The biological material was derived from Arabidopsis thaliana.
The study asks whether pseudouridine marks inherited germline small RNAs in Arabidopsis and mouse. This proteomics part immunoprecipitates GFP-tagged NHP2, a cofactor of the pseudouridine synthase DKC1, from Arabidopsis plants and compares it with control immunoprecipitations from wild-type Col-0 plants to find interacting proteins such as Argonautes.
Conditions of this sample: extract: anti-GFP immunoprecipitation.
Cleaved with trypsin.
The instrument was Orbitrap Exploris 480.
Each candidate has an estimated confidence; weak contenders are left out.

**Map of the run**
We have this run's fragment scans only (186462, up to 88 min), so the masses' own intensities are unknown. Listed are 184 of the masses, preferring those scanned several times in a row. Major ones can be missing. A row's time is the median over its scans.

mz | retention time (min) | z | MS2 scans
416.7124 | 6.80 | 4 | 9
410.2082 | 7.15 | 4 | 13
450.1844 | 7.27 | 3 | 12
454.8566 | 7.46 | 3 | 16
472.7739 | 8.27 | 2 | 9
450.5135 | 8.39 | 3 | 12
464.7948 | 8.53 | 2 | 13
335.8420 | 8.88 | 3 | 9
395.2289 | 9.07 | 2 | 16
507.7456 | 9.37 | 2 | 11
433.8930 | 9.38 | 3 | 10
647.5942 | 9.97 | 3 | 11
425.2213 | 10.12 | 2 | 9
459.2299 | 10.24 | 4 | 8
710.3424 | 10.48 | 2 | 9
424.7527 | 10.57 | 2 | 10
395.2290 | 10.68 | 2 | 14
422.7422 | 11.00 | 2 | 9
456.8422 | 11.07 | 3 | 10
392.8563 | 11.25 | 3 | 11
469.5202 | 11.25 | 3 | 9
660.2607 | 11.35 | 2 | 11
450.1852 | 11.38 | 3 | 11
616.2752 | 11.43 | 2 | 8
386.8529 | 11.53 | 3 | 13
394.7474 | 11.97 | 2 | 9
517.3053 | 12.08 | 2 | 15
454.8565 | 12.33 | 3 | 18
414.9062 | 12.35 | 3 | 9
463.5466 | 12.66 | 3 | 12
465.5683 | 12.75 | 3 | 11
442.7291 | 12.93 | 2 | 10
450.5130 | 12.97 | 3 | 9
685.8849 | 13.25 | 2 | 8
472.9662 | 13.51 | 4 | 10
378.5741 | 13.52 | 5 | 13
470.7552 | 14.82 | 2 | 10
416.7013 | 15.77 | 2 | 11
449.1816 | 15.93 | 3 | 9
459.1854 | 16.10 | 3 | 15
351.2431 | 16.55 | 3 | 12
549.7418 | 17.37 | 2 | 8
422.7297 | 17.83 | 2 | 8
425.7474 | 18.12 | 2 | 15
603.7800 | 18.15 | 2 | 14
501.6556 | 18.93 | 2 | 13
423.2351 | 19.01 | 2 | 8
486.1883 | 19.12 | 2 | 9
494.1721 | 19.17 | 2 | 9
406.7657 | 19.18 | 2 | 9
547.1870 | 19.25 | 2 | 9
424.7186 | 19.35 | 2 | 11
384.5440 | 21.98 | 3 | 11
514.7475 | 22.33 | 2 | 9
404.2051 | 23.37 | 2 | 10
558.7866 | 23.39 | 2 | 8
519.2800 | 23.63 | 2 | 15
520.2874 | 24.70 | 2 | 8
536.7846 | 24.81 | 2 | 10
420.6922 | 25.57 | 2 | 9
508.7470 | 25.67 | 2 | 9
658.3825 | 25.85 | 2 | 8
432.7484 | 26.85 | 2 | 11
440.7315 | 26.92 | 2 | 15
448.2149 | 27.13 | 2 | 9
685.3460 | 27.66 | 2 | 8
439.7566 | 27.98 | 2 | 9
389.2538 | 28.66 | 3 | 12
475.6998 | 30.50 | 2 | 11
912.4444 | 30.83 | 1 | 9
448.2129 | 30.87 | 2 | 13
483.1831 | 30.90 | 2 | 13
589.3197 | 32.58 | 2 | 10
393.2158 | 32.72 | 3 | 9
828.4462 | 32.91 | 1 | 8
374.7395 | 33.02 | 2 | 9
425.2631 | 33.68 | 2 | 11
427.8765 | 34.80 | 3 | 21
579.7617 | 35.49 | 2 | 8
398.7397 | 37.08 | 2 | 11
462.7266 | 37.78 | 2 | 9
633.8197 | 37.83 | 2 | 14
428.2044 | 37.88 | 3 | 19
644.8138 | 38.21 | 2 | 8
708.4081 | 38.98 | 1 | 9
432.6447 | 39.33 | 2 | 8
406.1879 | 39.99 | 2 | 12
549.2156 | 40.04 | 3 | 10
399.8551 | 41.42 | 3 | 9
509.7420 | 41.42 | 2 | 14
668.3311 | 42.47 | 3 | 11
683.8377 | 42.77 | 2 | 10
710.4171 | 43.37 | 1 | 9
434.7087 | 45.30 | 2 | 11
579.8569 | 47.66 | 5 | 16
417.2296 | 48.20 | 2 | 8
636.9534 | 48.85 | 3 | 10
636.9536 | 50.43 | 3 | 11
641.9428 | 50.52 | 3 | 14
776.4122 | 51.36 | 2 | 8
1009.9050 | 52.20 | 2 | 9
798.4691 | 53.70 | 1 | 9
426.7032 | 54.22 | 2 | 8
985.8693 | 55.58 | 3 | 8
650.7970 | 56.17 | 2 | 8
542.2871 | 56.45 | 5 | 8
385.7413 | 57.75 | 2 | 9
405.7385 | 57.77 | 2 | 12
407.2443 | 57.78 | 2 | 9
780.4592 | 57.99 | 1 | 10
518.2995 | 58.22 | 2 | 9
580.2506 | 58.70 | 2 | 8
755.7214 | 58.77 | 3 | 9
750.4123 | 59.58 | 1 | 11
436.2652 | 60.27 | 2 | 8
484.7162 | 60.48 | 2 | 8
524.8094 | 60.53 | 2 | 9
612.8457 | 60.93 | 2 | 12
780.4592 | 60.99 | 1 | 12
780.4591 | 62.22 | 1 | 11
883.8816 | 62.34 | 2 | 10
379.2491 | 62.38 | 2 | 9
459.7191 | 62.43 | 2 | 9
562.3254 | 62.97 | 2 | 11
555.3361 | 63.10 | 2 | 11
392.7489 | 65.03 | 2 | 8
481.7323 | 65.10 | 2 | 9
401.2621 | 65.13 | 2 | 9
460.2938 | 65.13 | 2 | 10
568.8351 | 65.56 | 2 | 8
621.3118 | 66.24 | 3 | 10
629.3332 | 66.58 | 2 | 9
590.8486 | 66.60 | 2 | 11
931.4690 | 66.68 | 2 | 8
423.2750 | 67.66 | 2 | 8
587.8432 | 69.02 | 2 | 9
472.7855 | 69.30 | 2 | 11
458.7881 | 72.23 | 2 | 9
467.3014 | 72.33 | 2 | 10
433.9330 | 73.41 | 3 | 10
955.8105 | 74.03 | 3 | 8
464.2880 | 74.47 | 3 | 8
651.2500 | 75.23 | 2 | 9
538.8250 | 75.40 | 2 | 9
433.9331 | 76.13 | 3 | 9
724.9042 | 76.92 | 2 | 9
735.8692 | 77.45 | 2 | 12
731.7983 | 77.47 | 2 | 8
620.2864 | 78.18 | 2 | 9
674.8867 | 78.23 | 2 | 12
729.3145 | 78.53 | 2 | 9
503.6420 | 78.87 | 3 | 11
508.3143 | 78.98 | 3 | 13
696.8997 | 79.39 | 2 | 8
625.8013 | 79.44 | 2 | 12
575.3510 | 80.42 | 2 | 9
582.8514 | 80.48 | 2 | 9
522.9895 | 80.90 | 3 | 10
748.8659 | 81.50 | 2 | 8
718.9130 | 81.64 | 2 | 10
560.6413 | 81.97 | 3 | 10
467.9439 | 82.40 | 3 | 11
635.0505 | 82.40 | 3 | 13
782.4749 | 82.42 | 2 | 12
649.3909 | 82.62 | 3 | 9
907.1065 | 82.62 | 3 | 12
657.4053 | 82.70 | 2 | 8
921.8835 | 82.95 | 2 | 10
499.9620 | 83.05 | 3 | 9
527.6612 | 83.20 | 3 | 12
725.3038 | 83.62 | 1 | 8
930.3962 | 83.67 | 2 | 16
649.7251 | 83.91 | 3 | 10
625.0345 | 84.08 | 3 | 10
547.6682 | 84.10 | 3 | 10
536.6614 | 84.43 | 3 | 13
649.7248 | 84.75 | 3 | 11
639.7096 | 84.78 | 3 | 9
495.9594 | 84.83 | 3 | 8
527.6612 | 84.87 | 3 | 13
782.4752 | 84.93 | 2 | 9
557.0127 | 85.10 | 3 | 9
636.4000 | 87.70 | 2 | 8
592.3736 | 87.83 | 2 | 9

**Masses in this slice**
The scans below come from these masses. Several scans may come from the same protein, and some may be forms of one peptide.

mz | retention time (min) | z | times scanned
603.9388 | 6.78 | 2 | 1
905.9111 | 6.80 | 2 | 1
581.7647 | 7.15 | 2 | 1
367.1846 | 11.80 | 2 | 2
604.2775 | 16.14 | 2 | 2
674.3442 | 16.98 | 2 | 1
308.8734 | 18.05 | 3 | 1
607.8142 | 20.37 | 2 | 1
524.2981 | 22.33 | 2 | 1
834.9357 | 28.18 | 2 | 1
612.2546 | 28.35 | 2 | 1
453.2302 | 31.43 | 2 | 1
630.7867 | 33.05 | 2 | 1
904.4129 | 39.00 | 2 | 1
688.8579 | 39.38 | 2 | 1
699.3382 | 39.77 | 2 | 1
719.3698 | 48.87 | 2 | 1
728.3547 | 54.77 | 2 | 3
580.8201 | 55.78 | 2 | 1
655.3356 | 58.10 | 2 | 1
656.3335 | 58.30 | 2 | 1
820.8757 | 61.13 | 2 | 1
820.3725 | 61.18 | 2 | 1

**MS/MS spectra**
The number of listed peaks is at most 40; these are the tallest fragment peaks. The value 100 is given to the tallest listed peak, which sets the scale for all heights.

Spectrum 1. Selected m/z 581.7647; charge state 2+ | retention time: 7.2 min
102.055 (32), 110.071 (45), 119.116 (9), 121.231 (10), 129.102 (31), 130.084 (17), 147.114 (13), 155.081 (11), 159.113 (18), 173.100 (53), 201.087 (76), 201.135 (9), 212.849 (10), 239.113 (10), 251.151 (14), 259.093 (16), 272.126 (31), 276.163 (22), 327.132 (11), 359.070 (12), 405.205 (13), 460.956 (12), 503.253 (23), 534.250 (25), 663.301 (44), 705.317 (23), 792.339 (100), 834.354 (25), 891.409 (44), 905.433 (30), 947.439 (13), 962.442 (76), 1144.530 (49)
Labelled peaks:
* 102.055 = immonium E
* 201.087 = b2
* 259.093 = int(EE)
* 272.126 = b3
* 276.163 = y2
* 405.205 = y3
* 534.250 = y4
* 663.301 = y5
* 792.339 = y6
* 891.409 = y7
* 962.442 = y8
Peptide matches: {"AEAVEEEETR": "99%"}
Protein: PWWP domain-containing protein 3 (PDP3, Q9FNE4)

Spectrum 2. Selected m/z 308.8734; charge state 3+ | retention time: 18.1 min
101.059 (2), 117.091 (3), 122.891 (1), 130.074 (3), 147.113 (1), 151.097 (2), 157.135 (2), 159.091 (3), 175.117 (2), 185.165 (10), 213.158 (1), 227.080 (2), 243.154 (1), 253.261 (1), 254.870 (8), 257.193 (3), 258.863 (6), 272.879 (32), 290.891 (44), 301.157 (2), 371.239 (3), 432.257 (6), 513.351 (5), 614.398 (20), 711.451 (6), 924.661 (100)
Labelled peaks:
* 147.113 = y1
* 185.165 = a2
* 213.158 = b2
* 513.351 = y4
* 614.398 = y5
* 711.451 = y6
Peptide matches: {"VIPTLRPK selected as M+1": "98%"}
Protein: Nucleolar GTP-binding protein 1 (At1g50920, Q9C6I8)

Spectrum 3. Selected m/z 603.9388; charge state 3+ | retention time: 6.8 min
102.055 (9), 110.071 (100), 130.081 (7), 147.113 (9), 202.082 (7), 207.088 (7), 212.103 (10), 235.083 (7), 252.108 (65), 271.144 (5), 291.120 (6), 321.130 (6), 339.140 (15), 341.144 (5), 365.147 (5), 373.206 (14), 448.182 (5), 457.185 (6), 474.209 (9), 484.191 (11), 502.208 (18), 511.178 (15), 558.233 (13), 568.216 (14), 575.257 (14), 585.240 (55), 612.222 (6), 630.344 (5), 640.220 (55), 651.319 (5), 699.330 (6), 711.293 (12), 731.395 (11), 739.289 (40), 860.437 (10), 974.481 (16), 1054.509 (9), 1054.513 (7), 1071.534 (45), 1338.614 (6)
Labelled peaks:
* 102.055 = immonium E
* 110.071 = immonium H
* 147.113 = y1
* 212.103 = int(PN)
* 235.083 = b2-H2O
* 341.144 = int(PNE)
* 373.206 = y3
* 511.178 = b4
* 612.222 = a5
* 630.344 = y5
* 640.220 = b5
* 699.330 = int(PNETEK)
* 711.293 = a6
* 731.395 = y6
* 739.289 = b6
* 860.437 = y7
* 974.481 = y8
* 1054.509 = y9-NH3
* 1071.534 = y9
Peptide matches: {"HDEEEVPNETEKPEK": "90%"}
Protein: PWWP domain-containing protein 3 (PDP3, Q9FNE4)

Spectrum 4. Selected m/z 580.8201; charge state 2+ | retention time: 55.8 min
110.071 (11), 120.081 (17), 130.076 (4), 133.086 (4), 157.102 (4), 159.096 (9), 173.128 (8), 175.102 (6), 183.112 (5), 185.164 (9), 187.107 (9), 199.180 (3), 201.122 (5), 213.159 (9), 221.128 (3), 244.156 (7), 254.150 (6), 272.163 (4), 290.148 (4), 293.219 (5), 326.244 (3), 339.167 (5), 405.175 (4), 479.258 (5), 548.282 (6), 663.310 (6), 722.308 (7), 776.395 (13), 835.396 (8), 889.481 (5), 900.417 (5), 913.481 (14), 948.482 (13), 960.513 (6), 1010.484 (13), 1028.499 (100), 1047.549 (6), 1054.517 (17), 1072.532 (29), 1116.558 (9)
Labelled peaks:
* 120.081 = immonium F
* 173.128 = a2
* 183.112 = b2-H2O
* 201.122 = b2
* 254.150 = b3-H2O
* 272.163 = b3
* 548.282 = y4
* 663.310 = y5
* 776.395 = y6
* 889.481 = b8
* 960.513 = y8
* 1047.549 = y9
Peptide matches: {"LSAIIDEFPR": "99%"}
Protein: Nucleolar GTP-binding protein 1 (At1g50920, Q9C6I8)

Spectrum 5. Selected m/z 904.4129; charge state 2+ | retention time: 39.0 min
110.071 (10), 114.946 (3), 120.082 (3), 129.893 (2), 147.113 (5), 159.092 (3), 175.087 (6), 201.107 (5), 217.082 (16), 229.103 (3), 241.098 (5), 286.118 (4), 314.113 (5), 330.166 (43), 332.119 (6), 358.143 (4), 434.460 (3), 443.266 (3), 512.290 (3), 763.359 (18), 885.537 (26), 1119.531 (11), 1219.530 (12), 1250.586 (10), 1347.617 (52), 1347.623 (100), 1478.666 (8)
Labelled peaks:
* 147.113 = y1
* 201.107 = int(MP-CO)
* 217.082 = b2
* 229.103 = int(MP)
* 330.166 = b3
* 358.143 = int(PME)
* 763.359 = y6
* 1119.531 = y9
* 1347.623 = y11
* 1478.666 = y12
Peptide matches: {"TDLMPMENISEEDRK": "80%", "TDLMPMENLSEEDRK": "20%"}
Protein: Nucleolar GTP-binding protein 1 (At1g50920, Q9C6I8)

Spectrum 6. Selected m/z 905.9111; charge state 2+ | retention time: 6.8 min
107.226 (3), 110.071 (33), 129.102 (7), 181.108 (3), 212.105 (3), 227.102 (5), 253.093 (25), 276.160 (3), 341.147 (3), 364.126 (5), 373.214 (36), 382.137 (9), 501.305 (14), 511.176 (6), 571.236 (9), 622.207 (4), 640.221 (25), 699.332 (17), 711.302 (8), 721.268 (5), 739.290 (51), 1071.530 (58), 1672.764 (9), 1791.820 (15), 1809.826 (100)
Labelled peaks:
* 110.071 = immonium H
* 129.102 = y1-H2O
* 212.105 = int(PN)
* 227.102 = int(PE)
* 253.093 = b2
* 276.160 = y2
* 341.147 = int(PNE)
* 364.126 = b3-H2O
* 373.214 = y3
* 382.137 = b3
* 501.305 = y4
* 511.176 = b4
* 571.236 = int(PNETE)
* 622.207 = b5-H2O
* 640.221 = b5
* 699.332 = int(PNETEK)
* 721.268 = b6-H2O
* 739.290 = b6
* 1071.530 = y9
* 1672.764 = y14
* 1809.826 = precursor
Peptide matches: {"HDEEEVPNETEKPEK selected as M+1": "99%"}
Protein: PWWP domain-containing protein 3 (PDP3, Q9FNE4)

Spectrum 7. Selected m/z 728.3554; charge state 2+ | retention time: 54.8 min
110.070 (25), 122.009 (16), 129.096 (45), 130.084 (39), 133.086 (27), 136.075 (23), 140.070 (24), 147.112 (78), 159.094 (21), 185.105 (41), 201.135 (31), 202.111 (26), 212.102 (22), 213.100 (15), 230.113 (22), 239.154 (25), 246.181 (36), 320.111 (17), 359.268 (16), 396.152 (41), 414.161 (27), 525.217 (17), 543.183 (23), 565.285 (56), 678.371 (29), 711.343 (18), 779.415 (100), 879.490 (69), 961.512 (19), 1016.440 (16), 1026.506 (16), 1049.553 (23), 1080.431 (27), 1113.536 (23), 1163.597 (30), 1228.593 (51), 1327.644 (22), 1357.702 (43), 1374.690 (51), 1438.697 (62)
Labelled peaks:
* 130.084 = y1-NH3
* 147.112 = y1
* 212.102 = b2-H2O
* 230.113 = b2
* 246.181 = y2
* 320.111 = int(LGC[Methylthio])
* 359.268 = y3
* 414.161 = b4-NH3
* 565.285 = y5
* 678.371 = y6
* 779.415 = y7
* 1327.644 = y12
Peptide matches: {"QTNSM[Oxidation]VTLGC[Methylthio]LVK": "99%"}

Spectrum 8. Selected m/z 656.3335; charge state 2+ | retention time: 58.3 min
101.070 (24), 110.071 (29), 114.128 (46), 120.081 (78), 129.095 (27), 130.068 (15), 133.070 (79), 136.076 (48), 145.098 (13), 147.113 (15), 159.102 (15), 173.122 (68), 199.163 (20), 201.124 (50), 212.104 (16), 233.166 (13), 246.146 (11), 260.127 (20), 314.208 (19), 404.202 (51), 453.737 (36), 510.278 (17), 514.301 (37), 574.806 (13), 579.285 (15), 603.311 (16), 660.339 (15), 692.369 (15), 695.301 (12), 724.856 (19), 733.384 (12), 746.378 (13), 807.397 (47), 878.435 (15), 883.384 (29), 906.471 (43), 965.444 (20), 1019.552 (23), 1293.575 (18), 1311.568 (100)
Labelled peaks:
* 136.076 = immonium Y
* 147.113 = y1
* 201.124 = b2
* 314.208 = b3
* 514.301 = y5
* 660.339 = y6-NH3
* 883.384 = y8
Peptide matches: {"TVLIC[Methylthio]GYPNVGK selected as M+2": "55%"}
Protein: Nucleolar GTP-binding protein 1 (At1g50920, Q9C6I8), if the peptide is right

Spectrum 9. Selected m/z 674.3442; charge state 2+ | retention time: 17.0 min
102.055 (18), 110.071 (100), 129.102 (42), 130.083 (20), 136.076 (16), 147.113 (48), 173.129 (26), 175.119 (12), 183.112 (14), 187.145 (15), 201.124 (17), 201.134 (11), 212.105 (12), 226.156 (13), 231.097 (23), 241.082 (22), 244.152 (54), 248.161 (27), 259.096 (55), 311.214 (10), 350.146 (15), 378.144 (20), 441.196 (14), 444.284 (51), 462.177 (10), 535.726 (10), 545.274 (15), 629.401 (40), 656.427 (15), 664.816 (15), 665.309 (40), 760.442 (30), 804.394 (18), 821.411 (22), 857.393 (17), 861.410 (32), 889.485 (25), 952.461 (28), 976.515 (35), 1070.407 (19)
Labelled peaks:
* 102.055 = a1
* 129.102 = y1-H2O
* 147.113 = y1
* 231.097 = a2
* 241.082 = b2-H2O
* 248.161 = y2
* 259.096 = b2
* 441.196 = b4-H2O
* 444.284 = y4
* 629.401 = y6
* 760.442 = y7
* 889.485 = y8
* 976.515 = y9
Peptide matches: {"EELSEMGKPVTK": "99%"}
Protein: PWWP domain-containing protein 3 (PDP3, Q9FNE4)

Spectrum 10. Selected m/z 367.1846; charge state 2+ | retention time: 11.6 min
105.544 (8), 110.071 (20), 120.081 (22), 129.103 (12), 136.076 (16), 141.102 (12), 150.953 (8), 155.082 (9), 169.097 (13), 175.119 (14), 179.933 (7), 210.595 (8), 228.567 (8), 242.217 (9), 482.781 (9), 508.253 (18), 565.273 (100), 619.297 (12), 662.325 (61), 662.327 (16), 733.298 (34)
Labelled peaks:
* 120.081 = immonium F
* 141.102 = a2
* 155.082 = int(PG)
* 169.097 = b2
* 175.119 = y1
* 508.253 = y4
* 565.273 = y5
* 662.325 = y6
Peptide matches: {"APGFGER": "99%"}
Protein: Chaperonin 60 subunit beta 1, chloroplastic (CPN60B1, P21240) (or a close relative)

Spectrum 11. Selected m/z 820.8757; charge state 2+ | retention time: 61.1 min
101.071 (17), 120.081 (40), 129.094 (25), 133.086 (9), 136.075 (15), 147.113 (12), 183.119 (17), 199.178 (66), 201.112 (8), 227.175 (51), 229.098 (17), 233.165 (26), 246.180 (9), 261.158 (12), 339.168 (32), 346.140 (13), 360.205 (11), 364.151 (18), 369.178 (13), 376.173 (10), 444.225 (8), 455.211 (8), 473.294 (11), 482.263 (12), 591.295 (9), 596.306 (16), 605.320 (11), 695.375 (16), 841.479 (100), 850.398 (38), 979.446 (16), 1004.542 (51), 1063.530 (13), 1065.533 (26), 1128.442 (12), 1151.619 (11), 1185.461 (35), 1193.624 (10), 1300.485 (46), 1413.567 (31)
Labelled peaks:
* 147.113 = y1
* 199.178 = a2
* 227.175 = b2
* 246.180 = y2
* 605.320 = y5
* 850.398 = y8
* 979.446 = y9
* 1128.442 = y10
* 1185.461 = y11
* 1300.485 = y12
* 1413.567 = y13
Peptide matches: {"LLLDGC[Methylthio]EGGMTEEVK selected as M+1": "99%"}
Protein: PWWP domain-containing protein 3 (PDP3, Q9FNE4)

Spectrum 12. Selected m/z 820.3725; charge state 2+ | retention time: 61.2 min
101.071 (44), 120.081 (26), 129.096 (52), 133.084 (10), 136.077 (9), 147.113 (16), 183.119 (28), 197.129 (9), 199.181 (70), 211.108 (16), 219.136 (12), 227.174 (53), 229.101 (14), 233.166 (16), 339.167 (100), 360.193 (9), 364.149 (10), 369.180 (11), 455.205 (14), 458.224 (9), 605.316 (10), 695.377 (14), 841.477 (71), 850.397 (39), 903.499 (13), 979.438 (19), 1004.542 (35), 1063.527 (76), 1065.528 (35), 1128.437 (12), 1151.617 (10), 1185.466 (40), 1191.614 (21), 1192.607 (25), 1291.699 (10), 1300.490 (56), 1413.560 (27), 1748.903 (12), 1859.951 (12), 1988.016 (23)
Labelled peaks:
* 147.113 = y1
* 199.181 = a2
* 227.174 = b2
* 605.316 = y5
* 850.397 = y8
* 979.438 = y9
* 1128.437 = y10
* 1185.466 = y11
* 1300.490 = y12
* 1413.560 = y13
Peptide matches: {"LLLDGC[Methylthio]EGGMTEEVK": "99%"}
Protein: PWWP domain-containing protein 3 (PDP3, Q9FNE4)

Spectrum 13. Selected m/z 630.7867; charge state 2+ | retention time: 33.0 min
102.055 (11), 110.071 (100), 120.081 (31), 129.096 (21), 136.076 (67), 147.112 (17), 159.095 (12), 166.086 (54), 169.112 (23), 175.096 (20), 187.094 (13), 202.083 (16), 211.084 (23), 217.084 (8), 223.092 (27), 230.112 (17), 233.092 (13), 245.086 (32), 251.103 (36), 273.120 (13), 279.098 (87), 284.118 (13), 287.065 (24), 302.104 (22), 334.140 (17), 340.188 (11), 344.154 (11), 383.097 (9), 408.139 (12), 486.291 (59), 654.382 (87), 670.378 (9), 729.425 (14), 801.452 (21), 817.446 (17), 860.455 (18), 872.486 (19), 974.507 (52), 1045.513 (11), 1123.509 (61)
Labelled peaks:
* 102.055 = immonium E
* 110.071 = immonium H
* 287.065 = b2
* 383.097 = b3-H2O
* 729.425 = y6
* 860.455 = y7
* 974.507 = y8
* 1123.509 = y9
Peptide matches: {"HC[Methylthio]NMVLENVR": "90%"}
Protein: snRNP core protein D2 (C24_LOCUS16545, A0A5S9XN75)

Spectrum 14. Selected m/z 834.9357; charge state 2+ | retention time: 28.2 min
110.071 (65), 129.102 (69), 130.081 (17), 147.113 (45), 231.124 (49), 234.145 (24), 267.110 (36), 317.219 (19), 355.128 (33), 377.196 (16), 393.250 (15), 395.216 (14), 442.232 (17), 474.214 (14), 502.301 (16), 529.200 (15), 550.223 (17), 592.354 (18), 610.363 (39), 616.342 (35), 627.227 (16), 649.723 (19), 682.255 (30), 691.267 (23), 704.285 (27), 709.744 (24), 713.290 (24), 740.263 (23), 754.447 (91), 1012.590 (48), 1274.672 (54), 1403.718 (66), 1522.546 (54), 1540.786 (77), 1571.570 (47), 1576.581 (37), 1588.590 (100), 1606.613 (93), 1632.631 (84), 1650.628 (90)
Labelled peaks:
* 110.071 = immonium H
* 129.102 = y1-H2O
* 147.113 = y1
* 317.219 = y3
* 377.196 = b3-H2O
* 502.301 = y5
* 616.342 = y6
* 1012.590 = y10
* 1274.672 = y12
* 1403.718 = y13
* 1540.786 = y14
Peptide matches: {"KHEFDSPLVNNAGIK": "99%"}
Protein: PWWP domain-containing protein 3 (PDP3, Q9FNE4)

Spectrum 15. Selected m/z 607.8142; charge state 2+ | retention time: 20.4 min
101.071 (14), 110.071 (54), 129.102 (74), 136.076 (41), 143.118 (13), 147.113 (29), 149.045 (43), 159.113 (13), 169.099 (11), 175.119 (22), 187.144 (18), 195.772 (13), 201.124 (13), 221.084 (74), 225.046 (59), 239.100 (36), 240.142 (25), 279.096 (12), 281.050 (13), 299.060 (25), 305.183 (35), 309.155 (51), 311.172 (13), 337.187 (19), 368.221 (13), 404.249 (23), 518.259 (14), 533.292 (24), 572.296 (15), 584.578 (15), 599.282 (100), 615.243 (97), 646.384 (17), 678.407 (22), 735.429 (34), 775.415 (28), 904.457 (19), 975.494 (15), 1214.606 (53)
Labelled peaks:
* 101.071 = immonium Q
* 129.102 = y1-H2O
* 147.113 = y1
* 305.183 = y3
* 311.172 = b3
* 404.249 = y4
* 533.292 = y5
* 646.384 = y6
* 775.415 = y7
* 904.457 = y8
* 975.494 = y9
Peptide matches: {"[Gln->pyro-Glu]-QKAEEIEVTGK": "99%"}
Protein: PWWP domain-containing protein 3 (PDP3, Q9FNE4)

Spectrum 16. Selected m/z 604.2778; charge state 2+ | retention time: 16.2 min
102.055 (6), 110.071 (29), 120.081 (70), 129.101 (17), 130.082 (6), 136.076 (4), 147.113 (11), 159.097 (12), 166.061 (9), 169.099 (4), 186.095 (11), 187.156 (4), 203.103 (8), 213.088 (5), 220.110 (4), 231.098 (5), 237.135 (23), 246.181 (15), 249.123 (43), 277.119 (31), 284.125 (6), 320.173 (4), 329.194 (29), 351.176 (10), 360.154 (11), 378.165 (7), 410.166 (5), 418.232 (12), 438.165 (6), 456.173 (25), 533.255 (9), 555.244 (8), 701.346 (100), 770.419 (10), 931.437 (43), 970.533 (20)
Labelled peaks:
* 102.055 = immonium E
* 120.081 = immonium F
* 129.101 = y1-H2O
* 147.113 = y1
* 169.099 = int(PA)
* 203.103 = int(ET-CO)
* 213.088 = int(ET-H2O)
* 231.098 = int(ET)
* 246.181 = y2
* 249.123 = a2
* 277.119 = b2
* 284.125 = int(PAD)
* 351.176 = y7++
* 360.154 = b3-H2O
* 378.165 = b3
* 418.232 = y4
* 456.173 = int(PADGD)
* 533.255 = y5
* 555.244 = int(PADGDV)
* 701.346 = y7
* 931.437 = y9
Peptide matches: {"FETEPADGDVK": "99%"}
Protein: PWWP domain-containing protein 3 (PDP3, Q9FNE4)

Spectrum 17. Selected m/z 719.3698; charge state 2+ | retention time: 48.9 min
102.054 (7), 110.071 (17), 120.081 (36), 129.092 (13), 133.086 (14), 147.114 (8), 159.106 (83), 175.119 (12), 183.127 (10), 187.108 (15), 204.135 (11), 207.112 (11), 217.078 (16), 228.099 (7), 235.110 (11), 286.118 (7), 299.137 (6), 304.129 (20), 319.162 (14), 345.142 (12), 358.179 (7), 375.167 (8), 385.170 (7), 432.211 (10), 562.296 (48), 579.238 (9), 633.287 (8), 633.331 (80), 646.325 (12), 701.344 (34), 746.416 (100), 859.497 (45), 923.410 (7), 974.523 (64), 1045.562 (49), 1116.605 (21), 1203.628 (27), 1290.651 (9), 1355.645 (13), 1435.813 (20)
Labelled peaks:
* 120.081 = immonium F
* 175.119 = y1
* 207.112 = a2
* 235.110 = b2
* 304.129 = b3-H2O
* 345.142 = int(SAAD)
* 375.167 = b4-H2O
* 562.296 = y6
* 579.238 = b6
* 633.331 = y7
* 746.416 = y8
* 859.497 = y9
* 974.523 = y10
* 1045.562 = y11
* 1116.605 = y12
* 1203.628 = y13
* 1290.651 = y14
Peptide matches: {"FSSAADILAGTSAAR": "99%"}
Protein: 28 kDa heat/acid-stable phosphoprotein-like protein (MUSE7, Q9FNM0)

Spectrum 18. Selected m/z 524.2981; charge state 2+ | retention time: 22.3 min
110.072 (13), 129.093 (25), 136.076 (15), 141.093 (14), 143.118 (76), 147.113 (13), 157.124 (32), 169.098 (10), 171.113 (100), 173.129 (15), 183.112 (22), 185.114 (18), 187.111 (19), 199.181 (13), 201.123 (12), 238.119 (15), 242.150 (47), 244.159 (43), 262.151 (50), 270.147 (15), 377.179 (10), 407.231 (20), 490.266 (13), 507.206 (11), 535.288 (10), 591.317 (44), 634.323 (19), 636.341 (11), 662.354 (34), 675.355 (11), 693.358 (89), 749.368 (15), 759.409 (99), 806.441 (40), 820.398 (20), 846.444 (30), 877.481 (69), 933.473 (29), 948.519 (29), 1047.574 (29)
Labelled peaks:
* 136.076 = immonium Y
* 143.118 = a2
* 147.113 = y1
* 171.113 = b2
* 242.150 = b3
* 407.231 = y3
* 535.288 = y4
* 636.341 = y5
* 675.355 = y6-H2O
* 693.358 = y6
* 806.441 = y7
* 877.481 = y8
* 948.519 = y9
Peptide matches: {"VAALGTQYPK": "90%"}
Protein: PWWP domain-containing protein 3 (PDP3, Q9FNE4)

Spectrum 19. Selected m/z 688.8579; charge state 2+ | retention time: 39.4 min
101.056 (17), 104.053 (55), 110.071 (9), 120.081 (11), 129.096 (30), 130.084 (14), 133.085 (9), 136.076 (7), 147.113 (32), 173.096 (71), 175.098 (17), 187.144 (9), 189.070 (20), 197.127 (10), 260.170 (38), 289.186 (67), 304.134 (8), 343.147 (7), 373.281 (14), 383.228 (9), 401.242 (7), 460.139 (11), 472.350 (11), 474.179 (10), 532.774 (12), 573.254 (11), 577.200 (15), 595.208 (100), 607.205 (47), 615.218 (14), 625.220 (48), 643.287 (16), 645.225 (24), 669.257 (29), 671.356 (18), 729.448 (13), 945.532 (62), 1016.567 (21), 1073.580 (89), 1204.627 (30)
Labelled peaks:
* 104.053 = immonium M
* 130.084 = y1-NH3
* 147.113 = y1
* 304.134 = b3
* 343.147 = b4-H2O
* 373.281 = y3
* 472.350 = y4
* 729.448 = y6
* 945.532 = y8
* 1016.567 = y9
* 1073.580 = y10
* 1204.627 = y11
Peptide matches: {"TAMGASEEQVLLK": "99%"}
Protein: Nucleolar GTP-binding protein 1 (At1g50920, Q9C6I8)

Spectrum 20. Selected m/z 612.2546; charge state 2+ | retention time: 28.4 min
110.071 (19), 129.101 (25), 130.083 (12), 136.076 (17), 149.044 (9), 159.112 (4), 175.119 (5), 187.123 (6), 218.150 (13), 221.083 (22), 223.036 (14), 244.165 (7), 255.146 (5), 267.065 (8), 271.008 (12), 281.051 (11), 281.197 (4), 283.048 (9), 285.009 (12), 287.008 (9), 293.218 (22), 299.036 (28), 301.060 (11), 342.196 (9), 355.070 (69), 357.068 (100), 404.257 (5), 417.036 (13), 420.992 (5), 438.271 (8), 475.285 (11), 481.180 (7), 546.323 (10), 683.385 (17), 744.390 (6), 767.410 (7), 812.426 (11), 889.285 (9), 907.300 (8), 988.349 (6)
Labelled peaks:
* 110.071 = immonium H
* 129.101 = y1-H2O
* 218.150 = y2
* 271.008 = a2
* 342.196 = y7++
* 404.257 = y4
* 475.285 = y5
* 546.323 = y6
* 683.385 = y7
* 812.426 = y8
* 889.285 = b8-H2O
* 907.300 = b8
* 988.349 = b9-H2O
Peptide matches: {"C[Methylthio]C[Methylthio]LEHAASVAK": "99%"}
Protein: Chaperonin 60 subunit beta 1, chloroplastic (CPN60B1, P21240) (or a close relative)

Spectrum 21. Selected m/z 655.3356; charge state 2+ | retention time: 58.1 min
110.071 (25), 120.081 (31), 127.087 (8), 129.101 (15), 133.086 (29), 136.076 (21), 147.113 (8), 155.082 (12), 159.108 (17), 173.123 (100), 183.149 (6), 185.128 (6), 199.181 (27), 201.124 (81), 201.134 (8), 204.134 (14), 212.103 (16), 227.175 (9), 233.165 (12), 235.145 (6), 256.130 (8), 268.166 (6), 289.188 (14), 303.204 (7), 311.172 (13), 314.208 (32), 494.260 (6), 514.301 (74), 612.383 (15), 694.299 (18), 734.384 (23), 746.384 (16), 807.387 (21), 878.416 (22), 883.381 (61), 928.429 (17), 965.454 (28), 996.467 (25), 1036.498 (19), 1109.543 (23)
Labelled peaks:
* 129.101 = y1-H2O
* 136.076 = immonium Y
* 147.113 = y1
* 199.181 = int(LI-CO)
* 201.124 = b2
* 204.134 = y2
* 212.103 = int(PN)
* 227.175 = int(LI)
* 303.204 = y3
* 311.172 = int(PNV)
* 314.208 = b3
* 514.301 = y5
* 734.384 = y7
* 883.381 = y8
* 996.467 = y9
* 1109.543 = y10
Peptide matches: {"TVLIC[Methylthio]GYPNVGK": "99%"}
Protein: Nucleolar GTP-binding protein 1 (At1g50920, Q9C6I8)

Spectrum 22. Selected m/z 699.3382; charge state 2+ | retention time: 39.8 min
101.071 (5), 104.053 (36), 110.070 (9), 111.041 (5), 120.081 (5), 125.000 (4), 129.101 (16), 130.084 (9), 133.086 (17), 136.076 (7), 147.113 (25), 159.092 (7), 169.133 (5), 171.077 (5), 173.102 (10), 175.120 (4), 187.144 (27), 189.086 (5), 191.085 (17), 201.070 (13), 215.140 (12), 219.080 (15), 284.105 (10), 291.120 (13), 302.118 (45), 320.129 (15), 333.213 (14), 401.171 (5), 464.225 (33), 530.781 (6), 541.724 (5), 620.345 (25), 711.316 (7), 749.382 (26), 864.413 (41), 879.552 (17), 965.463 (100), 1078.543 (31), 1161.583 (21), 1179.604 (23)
Labelled peaks:
* 104.053 = immonium M
* 129.101 = y1-H2O
* 130.084 = y1-NH3
* 147.113 = y1
* 171.077 = int(ST-H2O)
* 187.144 = int(TL-CO)
* 189.086 = int(ST)
* 191.085 = a2
* 201.070 = b2-H2O
* 215.140 = int(TL)
* 219.080 = b2
* 302.118 = b3-H2O
* 320.129 = b3
* 333.213 = y3
* 401.171 = int(DEGV)
* 620.345 = y6
* 749.382 = y7
* 864.413 = y8
* 965.463 = y9
* 1078.543 = y10
* 1161.583 = y11-H2O
* 1179.604 = y11
Peptide matches: {"MSTLTDEGVMSVK": "99%"}
Protein: Nucleolar GTP-binding protein 1 (At1g50920, Q9C6I8)

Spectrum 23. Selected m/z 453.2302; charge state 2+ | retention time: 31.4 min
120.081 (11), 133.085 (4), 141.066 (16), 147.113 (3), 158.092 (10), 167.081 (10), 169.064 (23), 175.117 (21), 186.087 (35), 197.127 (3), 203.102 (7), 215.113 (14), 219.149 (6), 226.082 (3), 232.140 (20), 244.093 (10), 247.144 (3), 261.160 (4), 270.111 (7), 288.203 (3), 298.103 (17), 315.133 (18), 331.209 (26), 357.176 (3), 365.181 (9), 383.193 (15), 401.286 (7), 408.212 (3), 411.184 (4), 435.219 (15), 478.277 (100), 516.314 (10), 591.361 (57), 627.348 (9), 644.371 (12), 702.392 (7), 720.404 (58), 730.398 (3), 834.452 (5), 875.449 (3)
Labelled peaks:
* 158.092 = y1-NH3
* 175.117 = y1
* 288.203 = y2
* 401.286 = y3
* 516.314 = y4
* 627.348 = y5-NH3
* 644.371 = y5
Peptide matches: {"EMQDLIR selected as M+1": "90%"}
Protein: PWWP domain-containing protein 3 (PDP3, Q9FNE4) (or a close relative)

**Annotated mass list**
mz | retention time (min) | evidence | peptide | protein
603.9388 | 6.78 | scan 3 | HDEEEVPNETEKPEK | PDP3
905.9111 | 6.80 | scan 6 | HDEEEVPNETEKPEK selected as M+1 | PDP3
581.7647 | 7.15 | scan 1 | AEAVEEEETR | PDP3
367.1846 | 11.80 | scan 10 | APGFGER | CPN60B1 (or a close relative)
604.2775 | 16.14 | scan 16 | FETEPADGDVK | PDP3
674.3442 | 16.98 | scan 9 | EELSEMGKPVTK | PDP3
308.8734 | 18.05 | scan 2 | VIPTLRPK selected as M+1 | At1g50920
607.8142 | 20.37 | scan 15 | [Gln->pyro-Glu]-QKAEEIEVTGK | PDP3
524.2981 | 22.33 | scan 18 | VAALGTQYPK | PDP3
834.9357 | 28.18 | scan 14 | KHEFDSPLVNNAGIK | PDP3
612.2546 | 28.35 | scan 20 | C[Methylthio]C[Methylthio]LEHAASVAK | CPN60B1 (or a close relative)
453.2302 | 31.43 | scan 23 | EMQDLIR selected as M+1 | PDP3 (or a close relative)
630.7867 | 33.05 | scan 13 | HC[Methylthio]NMVLENVR | snRNP core protein D2 (A0A5S9XN75)
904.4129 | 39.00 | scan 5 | TDLMPMENISEEDRK (I or L uncertain) | At1g50920
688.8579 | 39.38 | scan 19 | TAMGASEEQVLLK | At1g50920
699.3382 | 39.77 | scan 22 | MSTLTDEGVMSVK | At1g50920
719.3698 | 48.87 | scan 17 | FSSAADILAGTSAAR | MUSE7
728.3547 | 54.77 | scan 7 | QTNSM[Oxidation]VTLGC[Methylthio]LVK | -
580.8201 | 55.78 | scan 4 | LSAIIDEFPR | At1g50920
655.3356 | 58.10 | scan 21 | TVLIC[Methylthio]GYPNVGK | At1g50920
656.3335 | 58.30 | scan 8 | TVLIC[Methylthio]GYPNVGK selected as M+2 (uncertain) | At1g50920, if the peptide is right
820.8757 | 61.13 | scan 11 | LLLDGC[Methylthio]EGGMTEEVK selected as M+1 | PDP3
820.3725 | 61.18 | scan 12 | LLLDGC[Methylthio]EGGMTEEVK | PDP3

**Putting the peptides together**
- Scans 1, 3, 6, 9, 11, 12, 14, 15, 16, 18 and 23: 9 peptides of PWWP domain-containing protein 3 (PDP3, Q9FNE4). These scans cover residues 229-243, 398-408, 627-643, 683-694, 707-717, 801-810, 828-842 and 974-988 of its 1008 residues. 1 of the peptides could also come from a close relative.
- Scans 2, 4, 5, 19, 21 and 22: 6 peptides of Nucleolar GTP-binding protein 1 (At1g50920, Q9C6I8). These scans cover residues 62-71, 170-181, 291-305, 317-342 and 649-656 of its 671 residues. Scan 8 may belong here too.
- Scans 10 and 20: 2 peptides of Chaperonin 60 subunit beta 1, chloroplastic (CPN60B1, P21240). These scans cover residues 332-338 and 559-569 of its 600 residues. Each could also come from a close relative.